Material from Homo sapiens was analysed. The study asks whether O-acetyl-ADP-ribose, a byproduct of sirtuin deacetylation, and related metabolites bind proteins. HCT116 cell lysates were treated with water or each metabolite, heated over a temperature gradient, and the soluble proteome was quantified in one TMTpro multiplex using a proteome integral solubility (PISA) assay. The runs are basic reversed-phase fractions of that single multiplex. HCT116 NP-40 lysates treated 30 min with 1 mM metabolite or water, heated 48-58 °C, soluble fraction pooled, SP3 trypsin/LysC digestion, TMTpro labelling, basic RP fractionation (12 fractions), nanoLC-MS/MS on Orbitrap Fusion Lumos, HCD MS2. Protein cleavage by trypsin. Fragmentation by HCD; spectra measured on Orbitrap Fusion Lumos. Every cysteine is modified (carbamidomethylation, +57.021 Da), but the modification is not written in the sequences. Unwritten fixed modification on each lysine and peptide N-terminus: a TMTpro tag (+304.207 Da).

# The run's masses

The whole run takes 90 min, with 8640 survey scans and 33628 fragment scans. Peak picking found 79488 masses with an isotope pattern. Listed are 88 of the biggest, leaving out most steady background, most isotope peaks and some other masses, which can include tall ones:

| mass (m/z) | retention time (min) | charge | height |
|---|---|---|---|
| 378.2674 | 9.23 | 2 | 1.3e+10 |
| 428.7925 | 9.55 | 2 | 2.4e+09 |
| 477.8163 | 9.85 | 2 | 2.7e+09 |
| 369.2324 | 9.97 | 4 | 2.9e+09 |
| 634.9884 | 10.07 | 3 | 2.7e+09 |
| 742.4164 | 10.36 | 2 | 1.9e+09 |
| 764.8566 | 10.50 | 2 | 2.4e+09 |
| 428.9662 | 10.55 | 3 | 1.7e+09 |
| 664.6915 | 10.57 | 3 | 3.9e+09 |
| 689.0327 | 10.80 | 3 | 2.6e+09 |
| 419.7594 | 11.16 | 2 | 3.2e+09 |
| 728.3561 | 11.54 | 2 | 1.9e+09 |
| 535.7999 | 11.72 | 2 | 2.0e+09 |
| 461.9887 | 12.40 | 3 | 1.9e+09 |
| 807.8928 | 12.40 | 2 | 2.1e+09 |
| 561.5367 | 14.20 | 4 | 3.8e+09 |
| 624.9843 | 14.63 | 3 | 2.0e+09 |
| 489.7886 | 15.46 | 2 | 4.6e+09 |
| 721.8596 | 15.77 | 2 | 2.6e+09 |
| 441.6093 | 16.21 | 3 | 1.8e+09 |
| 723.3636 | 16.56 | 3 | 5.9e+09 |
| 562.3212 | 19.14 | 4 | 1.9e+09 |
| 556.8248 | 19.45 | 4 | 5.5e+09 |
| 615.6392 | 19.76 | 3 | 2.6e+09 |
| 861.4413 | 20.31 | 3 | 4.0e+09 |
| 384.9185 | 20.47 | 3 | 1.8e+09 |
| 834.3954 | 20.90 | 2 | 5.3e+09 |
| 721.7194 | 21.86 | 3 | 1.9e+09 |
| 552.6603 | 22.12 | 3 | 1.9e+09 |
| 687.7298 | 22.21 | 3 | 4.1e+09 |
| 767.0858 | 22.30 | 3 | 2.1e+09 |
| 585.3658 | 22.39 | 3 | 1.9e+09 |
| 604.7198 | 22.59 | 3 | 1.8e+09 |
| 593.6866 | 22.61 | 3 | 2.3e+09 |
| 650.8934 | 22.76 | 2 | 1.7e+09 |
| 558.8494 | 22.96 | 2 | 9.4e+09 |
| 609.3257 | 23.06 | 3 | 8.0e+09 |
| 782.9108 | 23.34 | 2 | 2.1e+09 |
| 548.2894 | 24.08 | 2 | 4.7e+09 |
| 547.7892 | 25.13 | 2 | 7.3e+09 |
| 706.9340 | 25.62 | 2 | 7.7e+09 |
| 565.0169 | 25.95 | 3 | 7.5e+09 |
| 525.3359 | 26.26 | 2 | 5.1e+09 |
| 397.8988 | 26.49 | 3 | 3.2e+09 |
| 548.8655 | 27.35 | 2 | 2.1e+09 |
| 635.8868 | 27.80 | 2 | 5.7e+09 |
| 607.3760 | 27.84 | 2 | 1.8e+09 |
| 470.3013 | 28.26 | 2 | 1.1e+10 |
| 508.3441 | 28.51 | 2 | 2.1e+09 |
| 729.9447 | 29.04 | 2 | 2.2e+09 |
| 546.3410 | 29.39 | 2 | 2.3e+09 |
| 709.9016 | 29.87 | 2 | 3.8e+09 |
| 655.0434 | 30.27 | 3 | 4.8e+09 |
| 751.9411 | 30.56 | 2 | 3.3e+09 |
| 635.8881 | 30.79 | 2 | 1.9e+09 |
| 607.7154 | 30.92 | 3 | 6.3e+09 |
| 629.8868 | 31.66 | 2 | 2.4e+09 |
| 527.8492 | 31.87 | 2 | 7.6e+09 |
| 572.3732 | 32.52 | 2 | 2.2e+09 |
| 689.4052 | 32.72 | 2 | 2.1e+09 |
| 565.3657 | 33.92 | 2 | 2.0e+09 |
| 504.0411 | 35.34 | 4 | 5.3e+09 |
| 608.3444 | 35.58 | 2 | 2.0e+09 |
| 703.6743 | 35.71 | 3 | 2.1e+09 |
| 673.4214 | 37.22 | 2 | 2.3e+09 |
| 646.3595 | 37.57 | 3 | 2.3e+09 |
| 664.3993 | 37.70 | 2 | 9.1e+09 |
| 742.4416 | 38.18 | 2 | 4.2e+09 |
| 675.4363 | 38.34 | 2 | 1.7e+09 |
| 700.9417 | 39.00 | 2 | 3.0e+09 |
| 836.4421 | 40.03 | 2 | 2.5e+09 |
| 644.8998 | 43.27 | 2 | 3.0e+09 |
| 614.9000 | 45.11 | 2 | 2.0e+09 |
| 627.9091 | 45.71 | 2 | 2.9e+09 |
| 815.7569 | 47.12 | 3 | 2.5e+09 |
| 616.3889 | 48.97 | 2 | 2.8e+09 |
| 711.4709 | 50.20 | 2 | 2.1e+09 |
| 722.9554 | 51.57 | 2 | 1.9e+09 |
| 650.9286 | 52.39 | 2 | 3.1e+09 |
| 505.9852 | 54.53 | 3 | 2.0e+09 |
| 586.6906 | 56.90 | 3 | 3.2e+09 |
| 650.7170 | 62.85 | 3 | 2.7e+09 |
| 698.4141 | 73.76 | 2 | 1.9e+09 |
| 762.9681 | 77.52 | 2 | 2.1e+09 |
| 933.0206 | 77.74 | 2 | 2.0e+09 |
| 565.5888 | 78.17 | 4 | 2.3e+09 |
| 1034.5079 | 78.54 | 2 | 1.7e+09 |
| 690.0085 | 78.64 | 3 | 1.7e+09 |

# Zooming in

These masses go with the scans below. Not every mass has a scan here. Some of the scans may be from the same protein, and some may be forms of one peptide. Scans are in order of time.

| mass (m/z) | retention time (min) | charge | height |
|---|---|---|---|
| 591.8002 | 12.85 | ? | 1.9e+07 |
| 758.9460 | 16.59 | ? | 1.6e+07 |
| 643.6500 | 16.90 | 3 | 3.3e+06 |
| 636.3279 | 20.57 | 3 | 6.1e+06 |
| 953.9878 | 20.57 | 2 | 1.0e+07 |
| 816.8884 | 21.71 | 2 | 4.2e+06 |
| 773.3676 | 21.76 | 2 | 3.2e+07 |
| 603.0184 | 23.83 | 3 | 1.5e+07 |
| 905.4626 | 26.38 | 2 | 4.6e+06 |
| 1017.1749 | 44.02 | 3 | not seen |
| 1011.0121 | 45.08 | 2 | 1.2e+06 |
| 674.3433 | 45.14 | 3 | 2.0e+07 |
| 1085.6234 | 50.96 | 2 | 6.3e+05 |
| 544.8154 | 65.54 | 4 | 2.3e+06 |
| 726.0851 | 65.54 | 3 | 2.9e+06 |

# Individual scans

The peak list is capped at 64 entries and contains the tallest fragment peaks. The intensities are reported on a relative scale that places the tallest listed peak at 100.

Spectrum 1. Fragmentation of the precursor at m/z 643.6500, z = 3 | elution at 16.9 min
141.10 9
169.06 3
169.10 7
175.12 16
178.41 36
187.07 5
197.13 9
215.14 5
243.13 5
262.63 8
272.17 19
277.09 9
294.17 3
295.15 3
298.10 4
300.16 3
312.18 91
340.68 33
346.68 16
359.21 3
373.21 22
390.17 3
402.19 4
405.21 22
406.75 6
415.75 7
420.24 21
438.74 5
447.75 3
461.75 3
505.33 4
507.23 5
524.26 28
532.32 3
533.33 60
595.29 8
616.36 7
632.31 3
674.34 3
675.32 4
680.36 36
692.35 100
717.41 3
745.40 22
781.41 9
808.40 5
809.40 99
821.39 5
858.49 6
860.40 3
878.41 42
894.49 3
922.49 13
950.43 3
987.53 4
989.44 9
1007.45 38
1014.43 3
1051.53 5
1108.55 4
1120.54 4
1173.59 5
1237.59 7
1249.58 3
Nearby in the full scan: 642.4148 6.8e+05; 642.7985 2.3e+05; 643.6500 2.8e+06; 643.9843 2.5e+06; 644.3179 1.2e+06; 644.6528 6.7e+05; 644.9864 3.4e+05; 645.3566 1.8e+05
Proposed sequence: DIM[Oxidation]EIEGEPAPDHR
Confidence: 0.99
Source protein: Microtubule-actin cross-linking factor 1, isoforms 1/2/3/4/5 (MACF1, Q9UPN3)
Matched peaks:
141.10 9 PA-CO internal
169.06 3 EG-H2O internal
169.10 7 PA internal
175.12 16 y1+
178.41 36 none
187.07 5 EG internal
197.13 9 none
215.14 5 EI-CO internal
243.13 5 EI internal
262.63 8 y4++
272.17 19 none
277.09 9 M[Oxidation]E internal
294.17 3 y2-H2O+
295.15 3 y2-NH3+
298.10 4 none
300.16 3 IEG internal
312.18 91 y2+
340.68 33 none
346.68 16 y6++
359.21 3 none
373.21 22 none
390.17 3 IM[Oxidation]E internal
402.19 4 y7-H2O++
405.21 22 none
406.75 6 none
415.75 7 none
420.24 21 b1+
438.74 5 none
447.75 3 none
461.75 3 none
505.33 4 a2+
507.23 5 y4-NH3+
524.26 28 y4+
532.32 3 none
533.33 60 b2+
595.29 8 y5+
616.36 7 b3-CH4SO+
632.31 3 none
674.34 3 y6-H2O+
675.32 4 y6-NH3+
680.36 36 b3+
692.35 100 y6+
717.41 3 none
745.40 22 b4-CH4SO+
781.41 9 a4+
808.40 5 none
809.40 99 b4+
821.39 5 y7+
858.49 6 b5-CH4SO+
860.40 3 y8-H2O+
878.41 42 y8+
894.49 3 a5+
922.49 13 b5+
950.43 3 none
987.53 4 b6-CH4SO+
989.44 9 y9-H2O+
1007.45 38 y9+
1014.43 3 none
1051.53 5 b6+
1108.55 4 b7+
1120.54 4 y10+
1173.59 5 b8-CH4SO+
1237.59 7 b8+
1249.58 3 y11+

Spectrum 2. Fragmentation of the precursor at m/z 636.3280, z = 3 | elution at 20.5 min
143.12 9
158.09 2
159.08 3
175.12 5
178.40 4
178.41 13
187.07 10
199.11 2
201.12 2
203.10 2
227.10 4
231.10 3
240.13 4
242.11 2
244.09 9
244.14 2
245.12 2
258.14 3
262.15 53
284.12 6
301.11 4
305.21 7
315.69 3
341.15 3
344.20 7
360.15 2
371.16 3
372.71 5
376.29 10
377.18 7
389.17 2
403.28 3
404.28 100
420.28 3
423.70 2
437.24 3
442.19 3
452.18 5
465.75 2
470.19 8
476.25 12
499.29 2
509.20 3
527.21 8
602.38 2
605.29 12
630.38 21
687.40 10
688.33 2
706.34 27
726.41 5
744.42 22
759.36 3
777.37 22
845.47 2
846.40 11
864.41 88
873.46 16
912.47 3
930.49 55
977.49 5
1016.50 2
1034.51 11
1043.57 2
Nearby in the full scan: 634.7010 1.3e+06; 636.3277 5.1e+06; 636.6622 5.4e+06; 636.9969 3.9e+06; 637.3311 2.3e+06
Proposed sequence: VPEGGEGISATEVDSR
Confidence: 0.99
Source protein: Microtubule-actin cross-linking factor 1, isoforms 1/2/3/4/5 (MACF1, Q9UPN3)
Matched peaks:
143.12 9 none
158.09 2 y1-NH3+
159.08 3 SA internal
175.12 5 y1+
178.40 4 none
178.41 13 none
187.07 10 EG internal
199.11 2 PE-CO internal
201.12 2 IS internal
203.10 2 TE-CO internal
227.10 4 PE internal
231.10 3 TE internal
240.13 4 GIS-H2O internal
242.11 2 none
244.09 9 EGG internal
244.14 2 y2-H2O+
245.12 2 y2-NH3+
258.14 3 GIS internal
262.15 53 y2+
284.12 6 PEG internal
301.11 4 GGEG internal
305.21 7 cleaved tag
315.69 3 none
341.15 3 PEGG internal
344.20 7 none
360.15 2 y3-NH3+
371.16 3 none
372.71 5 none
376.29 10 a1+
377.18 7 y3+
389.17 2 SATE internal
403.28 3 none
404.28 100 b1+
420.28 3 none
423.70 2 y8-H2O++
437.24 3 none
442.19 3 none
452.18 5 none
465.75 2 none
470.19 8 PEGGE internal
476.25 12 y4+
499.29 2 none
509.20 3 none
527.21 8 PEGGEG internal
602.38 2 a3+
605.29 12 y5+
630.38 21 b3+
687.40 10 b4+
688.33 2 y6-H2O+
706.34 27 y6+
726.41 5 b5-H2O+
744.42 22 b5+
759.36 3 y7-H2O+
777.37 22 y7+
845.47 2 a6+
846.40 11 y8-H2O+
864.41 88 y8+
873.46 16 b6+
912.47 3 b7-H2O+
930.49 55 b7+
977.49 5 y9+
1016.50 2 y10-H2O+
1034.51 11 y10+
1043.57 2 b8+

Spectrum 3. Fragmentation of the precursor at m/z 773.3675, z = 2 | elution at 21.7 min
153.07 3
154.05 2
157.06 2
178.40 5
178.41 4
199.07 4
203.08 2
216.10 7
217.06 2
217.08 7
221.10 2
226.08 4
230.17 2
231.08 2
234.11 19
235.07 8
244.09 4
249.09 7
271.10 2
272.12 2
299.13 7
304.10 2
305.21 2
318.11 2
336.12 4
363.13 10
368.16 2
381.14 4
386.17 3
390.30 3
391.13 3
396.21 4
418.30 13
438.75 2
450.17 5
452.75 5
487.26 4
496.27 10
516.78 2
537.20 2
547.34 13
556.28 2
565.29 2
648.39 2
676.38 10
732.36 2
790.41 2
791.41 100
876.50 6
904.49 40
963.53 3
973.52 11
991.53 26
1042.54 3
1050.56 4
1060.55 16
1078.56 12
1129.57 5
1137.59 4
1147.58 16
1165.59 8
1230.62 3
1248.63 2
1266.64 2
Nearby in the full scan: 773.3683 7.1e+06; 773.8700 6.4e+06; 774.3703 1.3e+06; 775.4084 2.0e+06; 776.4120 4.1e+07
Proposed sequence: LEEDISSSM[Oxidation]TN
Confidence: 0.99
Source protein: Poly(rC)-binding protein 2 (PCBP2, Q15366)
Matched peaks:
153.07 3 none
154.05 2 none
157.06 2 none
178.40 5 none
178.41 4 none
199.07 4 none
203.08 2 none
216.10 7 y2-H2O+
217.06 2 SM[Oxidation]-H2O internal
217.08 7 y2-NH3+
221.10 2 M[Oxidation]T-CO internal
226.08 4 none
230.17 2 none
231.08 2 M[Oxidation]T-H2O internal
234.11 19 y2+
235.07 8 SM[Oxidation] internal
244.09 4 none
249.09 7 M[Oxidation]T internal
271.10 2 none
272.12 2 none
299.13 7 none
304.10 2 none
305.21 2 cleaved tag
318.11 2 SM[Oxidation]T-H2O internal
336.12 4 SM[Oxidation]T internal
363.13 10 y3-H2O+
368.16 2 none
381.14 4 y3+
386.17 3 none
390.30 3 a1+
391.13 3 none
396.21 4 none
418.30 13 b1+
438.75 2 none
450.17 5 y4-H2O+
452.75 5 none
487.26 4 none
496.27 10 none
516.78 2 none
537.20 2 y5-H2O+
547.34 13 b2+
556.28 2 none
565.29 2 none
648.39 2 a3+
676.38 10 b3+
732.36 2 none
790.41 2 none
791.41 100 b4+
876.50 6 a5+
904.49 40 b5+
963.53 3 a6+
973.52 11 b6-H2O+
991.53 26 b6+
1042.54 3 none
1050.56 4 a7+
1060.55 16 b7-H2O+
1078.56 12 b7+
1129.57 5 none
1137.59 4 a8+
1147.58 16 b8-H2O+
1165.59 8 b8+
1230.62 3 none
1248.63 2 b9-CH4SO+
1266.64 2 none

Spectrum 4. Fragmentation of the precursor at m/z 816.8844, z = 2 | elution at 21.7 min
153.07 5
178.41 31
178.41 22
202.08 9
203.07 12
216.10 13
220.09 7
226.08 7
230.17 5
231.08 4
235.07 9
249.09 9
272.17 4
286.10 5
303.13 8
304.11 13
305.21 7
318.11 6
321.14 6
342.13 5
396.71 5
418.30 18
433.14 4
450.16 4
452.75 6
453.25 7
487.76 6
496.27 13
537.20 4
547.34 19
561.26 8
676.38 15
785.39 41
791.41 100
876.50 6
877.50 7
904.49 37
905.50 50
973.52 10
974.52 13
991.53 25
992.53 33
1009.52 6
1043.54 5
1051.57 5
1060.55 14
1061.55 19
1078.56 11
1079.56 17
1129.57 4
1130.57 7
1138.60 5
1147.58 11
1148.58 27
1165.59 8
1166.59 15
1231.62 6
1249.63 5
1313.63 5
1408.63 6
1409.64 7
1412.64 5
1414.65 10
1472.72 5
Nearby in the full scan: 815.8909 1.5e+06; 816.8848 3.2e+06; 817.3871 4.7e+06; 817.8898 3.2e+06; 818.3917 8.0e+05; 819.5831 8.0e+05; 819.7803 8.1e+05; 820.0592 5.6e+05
Against scan 3, the neutral mass is about 87.03 Da heavier. The peaks in common include that scan's b1+, b2+, b3+, b4+, b5+, b6+, b7+ and b8+. Moved by the same mass: that scan's y2+ to 321.14 (y3+ here).
Proposed sequence: LEEDISSSM[Oxidation]TNS
Confidence: 0.99
Source protein: Poly(rC)-binding protein 2 (PCBP2, Q15366)
Matched peaks:
153.07 5 none
178.41 31 none
178.41 22 none
202.08 9 y2-H2O+
203.07 12 y2-NH3+
216.10 13 TN internal
220.09 7 y2+
226.08 7 none
230.17 5 none
231.08 4 M[Oxidation]T-H2O internal
235.07 9 SM[Oxidation] internal
249.09 9 M[Oxidation]T internal
272.17 4 none
286.10 5 none
303.13 8 y3-H2O+
304.11 13 y3-NH3+
305.21 7 cleaved tag
318.11 6 none
321.14 6 y3+
342.13 5 none
396.71 5 none
418.30 18 b1+
433.14 4 none
450.16 4 y4-H2O+
452.75 6 none
453.25 7 none
487.76 6 none
496.27 13 none
537.20 4 y5-H2O+
547.34 19 b2+
561.26 8 none
676.38 15 b3+
785.39 41 none
791.41 100 b4+
876.50 6 a5+
877.50 7 a5+ 13C
904.49 37 b5+
905.50 50 none
973.52 10 b6-H2O+
974.52 13 none
991.53 25 b6+
992.53 33 none
1009.52 6 none
1043.54 5 none
1051.57 5 none
1060.55 14 b7-H2O+
1061.55 19 none
1078.56 11 b7+
1079.56 17 none
1129.57 4 none
1130.57 7 none
1138.60 5 none
1147.58 11 b8-H2O+
1148.58 27 none
1165.59 8 b8+
1166.59 15 none
1231.62 6 none
1249.63 5 none
1313.63 5 none
1408.63 6 none
1409.64 7 none
1412.64 5 none
1414.65 10 none
1472.72 5 none

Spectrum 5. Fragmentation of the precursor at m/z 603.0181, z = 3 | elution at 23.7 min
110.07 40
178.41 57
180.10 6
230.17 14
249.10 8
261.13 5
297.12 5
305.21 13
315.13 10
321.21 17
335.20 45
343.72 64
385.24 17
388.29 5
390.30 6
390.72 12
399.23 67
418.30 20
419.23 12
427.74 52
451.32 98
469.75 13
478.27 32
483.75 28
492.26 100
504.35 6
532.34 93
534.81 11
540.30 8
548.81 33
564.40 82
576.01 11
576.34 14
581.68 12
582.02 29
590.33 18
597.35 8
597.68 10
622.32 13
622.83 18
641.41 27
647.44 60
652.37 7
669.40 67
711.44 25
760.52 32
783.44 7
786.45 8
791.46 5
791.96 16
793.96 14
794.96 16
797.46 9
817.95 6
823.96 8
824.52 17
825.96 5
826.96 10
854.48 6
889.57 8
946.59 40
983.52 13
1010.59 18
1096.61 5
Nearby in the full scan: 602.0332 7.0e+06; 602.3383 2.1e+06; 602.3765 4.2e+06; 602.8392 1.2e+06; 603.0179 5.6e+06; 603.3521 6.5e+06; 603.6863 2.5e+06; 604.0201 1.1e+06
Proposed sequence: LNHQGELM[Oxidation]LK
Confidence: 0.99
Source protein: Microtubule-actin cross-linking factor 1, isoforms 1/2/3/4/5 (MACF1, Q9UPN3)
Matched peaks:
110.07 40 Imm-H
178.41 57 none
180.10 6 none
230.17 14 none
249.10 8 none
261.13 5 LM[Oxidation] internal
297.12 5 QGE-H2O internal
305.21 13 cleaved tag
315.13 10 QGE internal
321.21 17 none
335.20 45 b3++
343.72 64 none
385.24 17 none
388.29 5 none
390.30 6 a1+
390.72 12 b4-NH3++
399.23 67 b4++
418.30 20 b1+
419.23 12 b5-NH3++
427.74 52 b5++
451.32 98 y1+
469.75 13 none
478.27 32 none
483.75 28 b6-NH3++
492.26 100 b6++
504.35 6 a2+
532.34 93 b2+
534.81 11 none
540.30 8 b7-NH3++
548.81 33 b7++
564.40 82 y2+
576.01 11 none
576.34 14 none
581.68 12 precursor-CH4SO+++
582.02 29 none
590.33 18 none
597.35 8 precursor-NH3+++
597.68 10 precursor-NH3+++ 13C
622.32 13 b8++
622.83 18 b8++ 13C
641.41 27 a3+
647.44 60 y3-CH4SO+
652.37 7 b3-NH3+
669.40 67 b3+
711.44 25 y3+
760.52 32 y4-CH4SO+
783.44 7 none
786.45 8 none
791.46 5 none
791.96 16 none
793.96 14 none
794.96 16 none
797.46 9 b4+
817.95 6 none
823.96 8 none
824.52 17 y4+
825.96 5 none
826.96 10 none
854.48 6 b5+
889.57 8 y5-CH4SO+
946.59 40 y6-CH4SO+
983.52 13 b6+
1010.59 18 y6+
1096.61 5 b7+

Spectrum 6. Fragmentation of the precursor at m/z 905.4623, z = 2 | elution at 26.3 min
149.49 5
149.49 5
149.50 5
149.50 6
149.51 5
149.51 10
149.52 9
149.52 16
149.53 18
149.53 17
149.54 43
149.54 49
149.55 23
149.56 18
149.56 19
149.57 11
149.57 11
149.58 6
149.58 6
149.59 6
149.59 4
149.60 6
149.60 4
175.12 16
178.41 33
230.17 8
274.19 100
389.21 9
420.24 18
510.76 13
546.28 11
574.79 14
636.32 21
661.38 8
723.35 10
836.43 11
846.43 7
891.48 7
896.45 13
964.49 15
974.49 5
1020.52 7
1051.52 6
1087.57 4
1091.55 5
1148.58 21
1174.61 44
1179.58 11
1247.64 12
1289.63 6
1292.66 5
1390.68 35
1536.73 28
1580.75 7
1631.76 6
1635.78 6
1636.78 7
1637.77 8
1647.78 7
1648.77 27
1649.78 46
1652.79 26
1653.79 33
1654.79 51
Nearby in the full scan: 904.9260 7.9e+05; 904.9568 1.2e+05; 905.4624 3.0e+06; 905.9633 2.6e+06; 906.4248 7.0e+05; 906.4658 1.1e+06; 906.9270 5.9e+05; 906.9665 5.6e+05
Proposed sequence: DTDSLQSQIEDVR
Confidence: 0.99
Source protein: Microtubule-actin cross-linking factor 1, isoforms 1/2/3/4/5 (MACF1, Q9UPN3)
Matched peaks:
149.49 5 none
149.49 5 none
149.50 5 none
149.50 6 none
149.51 5 none
149.51 10 none
149.52 9 none
149.52 16 none
149.53 18 none
149.53 17 none
149.54 43 none
149.54 49 none
149.55 23 none
149.56 18 none
149.56 19 none
149.57 11 none
149.57 11 none
149.58 6 none
149.58 6 none
149.59 6 none
149.59 4 none
149.60 6 none
149.60 4 none
175.12 16 y1+
178.41 33 none
230.17 8 none
274.19 100 y2+
389.21 9 y3+
420.24 18 b1+
510.76 13 none
546.28 11 none
574.79 14 none
636.32 21 b3+
661.38 8 none
723.35 10 b4+
836.43 11 b5+
846.43 7 y7+
891.48 7 none
896.45 13 precursor-H2O++
964.49 15 b6+
974.49 5 y8+
1020.52 7 none
1051.52 6 b7+
1087.57 4 y9+
1091.55 5 none
1148.58 21 none
1174.61 44 y10+
1179.58 11 b8+
1247.64 12 none
1289.63 6 y11+
1292.66 5 b9+
1390.68 35 y12+
1536.73 28 b11+
1580.75 7 none
1631.76 6 none
1635.78 6 none
1636.78 7 none
1637.77 8 none
1647.78 7 none
1648.77 27 none
1649.78 46 none
1652.79 26 none
1653.79 33 none
1654.79 51 none

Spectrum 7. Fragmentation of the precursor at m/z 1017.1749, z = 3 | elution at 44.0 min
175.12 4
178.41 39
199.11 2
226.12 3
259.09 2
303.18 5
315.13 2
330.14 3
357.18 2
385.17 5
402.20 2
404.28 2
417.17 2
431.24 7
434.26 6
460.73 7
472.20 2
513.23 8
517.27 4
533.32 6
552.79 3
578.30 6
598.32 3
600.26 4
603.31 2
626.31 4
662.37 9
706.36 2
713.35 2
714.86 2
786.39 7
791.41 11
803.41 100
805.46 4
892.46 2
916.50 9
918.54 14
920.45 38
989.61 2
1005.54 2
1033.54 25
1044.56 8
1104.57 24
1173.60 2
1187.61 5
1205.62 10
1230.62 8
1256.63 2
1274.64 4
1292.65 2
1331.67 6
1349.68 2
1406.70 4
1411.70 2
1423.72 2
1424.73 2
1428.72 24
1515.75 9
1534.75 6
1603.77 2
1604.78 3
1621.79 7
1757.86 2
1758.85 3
Proposed sequence: EVEEELATSGGQSPTGEQIPQFQQR
Confidence: 0.99
Source protein: Microtubule-actin cross-linking factor 1, isoforms 1/2/3/4/5 (MACF1, Q9UPN3)
Matched peaks:
175.12 4 y1+
178.41 39 none
199.11 2 PT internal
226.12 3 PQ internal
259.09 2 EE internal
303.18 5 y2+
315.13 2 GEQ internal
330.14 3 SGGQ internal
357.18 2 none
385.17 5 PTGE internal
402.20 2 none
404.28 2 none
417.17 2 none
431.24 7 y3+
434.26 6 b1+
460.73 7 none
472.20 2 none
513.23 8 PTGEQ internal
517.27 4 none
533.32 6 b2+
552.79 3 none
578.30 6 y4+
598.32 3 none
600.26 4 none
603.31 2 none
626.31 4 PTGEQI internal
662.37 9 b3+
706.36 2 y5+
713.35 2 none
714.86 2 y12++
786.39 7 y6-NH3+
791.41 11 b4+
803.41 100 y6+
805.46 4 none
892.46 2 a5+
916.50 9 y7+
918.54 14 none
920.45 38 b5+
989.61 2 none
1005.54 2 a6+
1033.54 25 b6+
1044.56 8 y8+
1104.57 24 b7+
1173.60 2 y9+
1187.61 5 b8-H2O+
1205.62 10 b8+
1230.62 8 y10+
1256.63 2 none
1274.64 4 b9-H2O+
1292.65 2 b9+
1331.67 6 y11+
1349.68 2 b10+
1406.70 4 b11+
1411.70 2 y12-NH3+
1423.72 2 none
1424.73 2 none
1428.72 24 y12+
1515.75 9 y13+
1534.75 6 b12+
1603.77 2 b13-H2O+
1604.78 3 b13-H2O+ 13C
1621.79 7 b13+
1757.86 2 y16+
1758.85 3 y16+ 13C

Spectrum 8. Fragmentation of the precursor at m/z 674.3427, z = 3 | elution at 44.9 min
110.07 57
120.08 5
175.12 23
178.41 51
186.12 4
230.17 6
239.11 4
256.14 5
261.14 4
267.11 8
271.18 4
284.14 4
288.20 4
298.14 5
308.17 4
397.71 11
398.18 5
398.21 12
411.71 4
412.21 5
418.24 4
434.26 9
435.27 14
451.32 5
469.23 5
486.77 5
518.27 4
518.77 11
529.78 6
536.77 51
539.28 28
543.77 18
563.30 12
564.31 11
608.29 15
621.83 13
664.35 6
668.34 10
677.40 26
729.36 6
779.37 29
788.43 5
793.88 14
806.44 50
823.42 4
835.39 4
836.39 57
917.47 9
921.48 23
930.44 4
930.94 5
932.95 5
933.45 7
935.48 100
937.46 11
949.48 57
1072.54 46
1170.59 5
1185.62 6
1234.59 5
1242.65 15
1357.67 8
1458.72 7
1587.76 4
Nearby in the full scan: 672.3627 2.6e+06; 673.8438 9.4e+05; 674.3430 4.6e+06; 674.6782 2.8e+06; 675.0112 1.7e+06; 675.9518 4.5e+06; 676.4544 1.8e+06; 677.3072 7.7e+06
Proposed sequence: EETDGLHEELEFIR
Confidence: 0.99
Source protein: Microtubule-actin cross-linking factor 1, isoforms 1/2/3/4/5 (MACF1, Q9UPN3)
Matched peaks:
110.07 57 Imm-H
120.08 5 Imm-F
175.12 23 y1+
178.41 51 none
186.12 4 none
230.17 6 none
239.11 4 HE-CO internal
256.14 5 none
261.14 4 none
267.11 8 HE internal
271.18 4 y2-NH3+
284.14 4 none
288.20 4 y2+
298.14 5 none
308.17 4 GLH internal
397.71 11 none
398.18 5 none
398.21 12 none
411.71 4 none
412.21 5 none
418.24 4 y3-NH3+
434.26 9 b1+
435.27 14 y3+
451.32 5 none
469.23 5 none
486.77 5 none
518.27 4 none
518.77 11 none
529.78 6 none
536.77 51 y8++
539.28 28 none
543.77 18 b7++
563.30 12 b2+
564.31 11 y4+
608.29 15 b8++
621.83 13 y10++
664.35 6 b3+
668.34 10 precursor-H2O+++
677.40 26 y5+
729.36 6 b10++
779.37 29 b4+
788.43 5 y6-H2O+
793.88 14 b11++
806.44 50 y6+
823.42 4 none
835.39 4 none
836.39 57 b5+
917.47 9 y7-H2O+
921.48 23 a6+
930.44 4 none
930.94 5 none
932.95 5 none
933.45 7 none
935.48 100 y7+
937.46 11 none
949.48 57 b6+
1072.54 46 y8+
1170.59 5 none
1185.62 6 y9+
1234.59 5 none
1242.65 15 y10+
1357.67 8 y11+
1458.72 7 y12+
1587.76 4 y13+

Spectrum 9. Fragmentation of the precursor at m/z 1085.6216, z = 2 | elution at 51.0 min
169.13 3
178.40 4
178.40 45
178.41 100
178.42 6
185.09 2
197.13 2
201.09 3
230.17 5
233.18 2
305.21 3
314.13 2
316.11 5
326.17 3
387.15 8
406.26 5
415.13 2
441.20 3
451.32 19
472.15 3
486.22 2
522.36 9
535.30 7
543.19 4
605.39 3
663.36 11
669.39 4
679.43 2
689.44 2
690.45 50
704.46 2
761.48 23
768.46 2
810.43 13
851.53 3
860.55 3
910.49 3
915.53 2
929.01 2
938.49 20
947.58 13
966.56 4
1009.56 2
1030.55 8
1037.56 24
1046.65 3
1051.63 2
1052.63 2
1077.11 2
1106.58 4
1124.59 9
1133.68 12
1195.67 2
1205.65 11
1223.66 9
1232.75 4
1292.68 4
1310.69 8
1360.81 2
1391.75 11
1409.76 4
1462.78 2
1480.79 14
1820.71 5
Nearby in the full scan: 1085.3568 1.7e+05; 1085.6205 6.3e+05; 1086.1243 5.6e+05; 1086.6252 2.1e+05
Proposed sequence: TEQFQVSVSVAPAAK
Confidence: 0.99
Source protein: Inter-alpha-trypsin inhibitor heavy chain H4 (ITIH4, Q3T052, Bos taurus), a common contaminant
Matched peaks:
169.13 3 none
178.40 4 none
178.40 45 none
178.41 100 none
178.42 6 none
185.09 2 none
197.13 2 none
201.09 3 none
230.17 5 none
233.18 2 none
305.21 3 cleaved tag
314.13 2 none
316.11 5 none
326.17 3 none
387.15 8 none
406.26 5 b1+
415.13 2 none
441.20 3 none
451.32 19 y1+
472.15 3 none
486.22 2 none
522.36 9 y2+
535.30 7 b2+
543.19 4 none
605.39 3 none
663.36 11 b3+
669.39 4 none
679.43 2 none
689.44 2 none
690.45 50 y4+
704.46 2 none
761.48 23 y5+
768.46 2 none
810.43 13 b4+
851.53 3 none
860.55 3 y6+
910.49 3 a5+
915.53 2 none
929.01 2 none
938.49 20 b5+
947.58 13 y7+
966.56 4 none
1009.56 2 a6+
1030.55 8 none
1037.56 24 b6+
1046.65 3 y8+
1051.63 2 none
1052.63 2 none
1077.11 2 precursor-NH3++
1106.58 4 b7-H2O+
1124.59 9 b7+
1133.68 12 y9+
1195.67 2 a8+
1205.65 11 b8-H2O+
1223.66 9 b8+
1232.75 4 y10+
1292.68 4 b9-H2O+
1310.69 8 b9+
1360.81 2 y11+
1391.75 11 b10-H2O+
1409.76 4 b10+
1462.78 2 b11-H2O+
1480.79 14 b11+
1820.71 5 none

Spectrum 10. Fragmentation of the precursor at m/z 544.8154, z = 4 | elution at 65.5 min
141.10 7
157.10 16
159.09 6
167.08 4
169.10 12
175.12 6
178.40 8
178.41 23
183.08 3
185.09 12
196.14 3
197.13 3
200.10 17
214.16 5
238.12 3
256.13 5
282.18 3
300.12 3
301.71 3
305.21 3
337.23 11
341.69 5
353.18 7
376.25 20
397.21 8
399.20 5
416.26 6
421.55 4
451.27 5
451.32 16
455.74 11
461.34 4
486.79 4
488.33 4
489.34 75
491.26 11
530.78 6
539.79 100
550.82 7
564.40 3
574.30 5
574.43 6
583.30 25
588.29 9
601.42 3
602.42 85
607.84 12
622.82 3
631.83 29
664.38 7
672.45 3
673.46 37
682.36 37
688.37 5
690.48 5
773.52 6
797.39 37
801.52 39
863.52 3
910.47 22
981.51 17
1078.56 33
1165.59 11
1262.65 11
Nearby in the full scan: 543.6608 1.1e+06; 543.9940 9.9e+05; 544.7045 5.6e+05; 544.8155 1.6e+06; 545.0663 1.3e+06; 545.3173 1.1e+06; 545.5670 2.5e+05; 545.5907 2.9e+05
Proposed sequence: ALIAQLPSPAIDHEQLR
Confidence: 0.99
Source protein: Microtubule-actin cross-linking factor 1, isoforms 1/2/3/4/5 (MACF1, Q9UPN3)
Matched peaks:
141.10 7 PA-CO internal
157.10 16 PS-CO internal
159.09 6 none
167.08 4 PS-H2O internal
169.10 12 PA internal
175.12 6 y1+
178.40 8 none
178.41 23 none
183.08 3 none
185.09 12 PS internal
196.14 3 none
197.13 3 none
200.10 17 AQ internal
214.16 5 none
238.12 3 SPA-H2O internal
256.13 5 SPA internal
282.18 3 PAI internal
300.12 3 none
301.71 3 none
305.21 3 cleaved tag
337.23 11 none
341.69 5 y5++
353.18 7 PSPA internal
376.25 20 b1+
397.21 8 PAID internal
399.20 5 y6++
416.26 6 y3+
421.55 4 y11+++
451.27 5 none
451.32 16 none
455.74 11 y7++
461.34 4 a2+
486.79 4 none
488.33 4 none
489.34 75 b2+
491.26 11 y8++
530.78 6 y9-H2O++
539.79 100 y9++
550.82 7 none
564.40 3 none
574.30 5 y10-H2O++
574.43 6 a3+
583.30 25 y10++
588.29 9 none
601.42 3 none
602.42 85 b3+
607.84 12 none
622.82 3 y11-H2O++
631.83 29 y11++
664.38 7 none
672.45 3 none
673.46 37 b4+
682.36 37 y5+
688.37 5 y12++
690.48 5 none
773.52 6 a5+
797.39 37 y6+
801.52 39 b5+
863.52 3 none
910.47 22 y7+
981.51 17 y8+
1078.56 33 y9+
1165.59 11 y10+
1262.65 11 y11+

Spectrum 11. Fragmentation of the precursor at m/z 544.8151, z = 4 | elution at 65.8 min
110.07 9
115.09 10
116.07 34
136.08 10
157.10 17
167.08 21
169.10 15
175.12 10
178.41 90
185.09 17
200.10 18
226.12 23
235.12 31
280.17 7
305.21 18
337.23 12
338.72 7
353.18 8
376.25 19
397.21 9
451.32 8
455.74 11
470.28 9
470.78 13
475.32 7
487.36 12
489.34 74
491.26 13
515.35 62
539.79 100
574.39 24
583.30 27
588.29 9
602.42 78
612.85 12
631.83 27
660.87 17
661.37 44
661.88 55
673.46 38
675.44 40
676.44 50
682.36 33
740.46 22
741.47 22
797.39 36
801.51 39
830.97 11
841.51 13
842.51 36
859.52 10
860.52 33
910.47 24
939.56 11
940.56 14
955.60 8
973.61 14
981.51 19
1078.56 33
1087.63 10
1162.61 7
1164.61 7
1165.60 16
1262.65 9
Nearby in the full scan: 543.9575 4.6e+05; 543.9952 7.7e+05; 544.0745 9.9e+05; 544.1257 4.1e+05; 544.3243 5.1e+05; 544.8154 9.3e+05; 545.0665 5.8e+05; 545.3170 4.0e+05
The same precursor as scan 10 and at about the same time. The peaks in common include that scan's y8+, y8++, y9+, y9++, y10+, y10++, y11+ and y11++.
Proposed sequence: ALIAQLPSPAIDHEQLR
Confidence: 0.99
Source protein: Microtubule-actin cross-linking factor 1, isoforms 1/2/3/4/5 (MACF1, Q9UPN3)
Matched peaks:
110.07 9 Imm-H
115.09 10 none
116.07 34 none
136.08 10 none
157.10 17 none
167.08 21 none
169.10 15 none
175.12 10 y1+
178.41 90 none
185.09 17 none
200.10 18 none
226.12 23 none
235.12 31 none
280.17 7 none
305.21 18 cleaved tag
337.23 12 none
338.72 7 none
353.18 8 PSPA internal
376.25 19 b1+
397.21 9 PAID internal
451.32 8 none
455.74 11 y7++
470.28 9 none
470.78 13 none
475.32 7 none
487.36 12 none
489.34 74 b2+
491.26 13 y8++
515.35 62 none
539.79 100 y9++
574.39 24 none
583.30 27 y10++
588.29 9 none
602.42 78 b3+
612.85 12 none
631.83 27 y11++
660.87 17 none
661.37 44 none
661.88 55 none
673.46 38 b4+
675.44 40 none
676.44 50 none
682.36 33 y5+
740.46 22 none
741.47 22 none
797.39 36 y6+
801.51 39 b5+
830.97 11 none
841.51 13 none
842.51 36 none
859.52 10 none
860.52 33 none
910.47 24 y7+
939.56 11 none
940.56 14 none
955.60 8 none
973.61 14 none
981.51 19 y8+
1078.56 33 y9+
1087.63 10 none
1162.61 7 none
1164.61 7 none
1165.60 16 y10+
1262.65 9 y11+

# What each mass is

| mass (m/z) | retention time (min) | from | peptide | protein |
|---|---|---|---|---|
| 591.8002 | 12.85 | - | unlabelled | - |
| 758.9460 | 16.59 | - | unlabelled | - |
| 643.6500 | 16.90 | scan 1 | DIM[Oxidation]EIEGEPAPDHR | MACF1 |
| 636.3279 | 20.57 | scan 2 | VPEGGEGISATEVDSR | MACF1 |
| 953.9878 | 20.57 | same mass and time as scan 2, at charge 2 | VPEGGEGISATEVDSR | MACF1 |
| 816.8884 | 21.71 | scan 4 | LEEDISSSM[Oxidation]TNS | PCBP2 |
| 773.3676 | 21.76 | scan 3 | LEEDISSSM[Oxidation]TN | PCBP2 |
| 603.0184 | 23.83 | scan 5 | LNHQGELM[Oxidation]LK | MACF1 |
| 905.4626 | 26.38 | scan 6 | DTDSLQSQIEDVR | MACF1 |
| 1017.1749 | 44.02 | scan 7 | EVEEELATSGGQSPTGEQIPQFQQR | MACF1 |
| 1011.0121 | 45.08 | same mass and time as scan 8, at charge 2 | EETDGLHEELEFIR | MACF1 |
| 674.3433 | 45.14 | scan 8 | EETDGLHEELEFIR | MACF1 |
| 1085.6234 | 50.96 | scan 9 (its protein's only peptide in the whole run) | TEQFQVSVSVAPAAK | ITIH4 of Bos taurus, a contaminant (rests on one peptide) |
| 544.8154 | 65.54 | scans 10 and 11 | ALIAQLPSPAIDHEQLR | MACF1 |
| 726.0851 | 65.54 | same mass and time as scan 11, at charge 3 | ALIAQLPSPAIDHEQLR | MACF1 |

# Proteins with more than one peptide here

- Scans 1, 2, 5, 6, 7, 8, 10 and 11: 7 peptides of Microtubule-actin cross-linking factor 1, isoforms 1/2/3/4/5 (MACF1, Q9UPN3). These scans cover residues 300-315, 4067-4080, 5156-5168, 5580-5604, 5801-5817, 6052-6065 and 6173-6182 of its 7388 residues.
- Scans 3 and 4: 2 peptides of Poly(rC)-binding protein 2 (PCBP2, Q15366). These scans cover residues 79-90 of its 365 residues.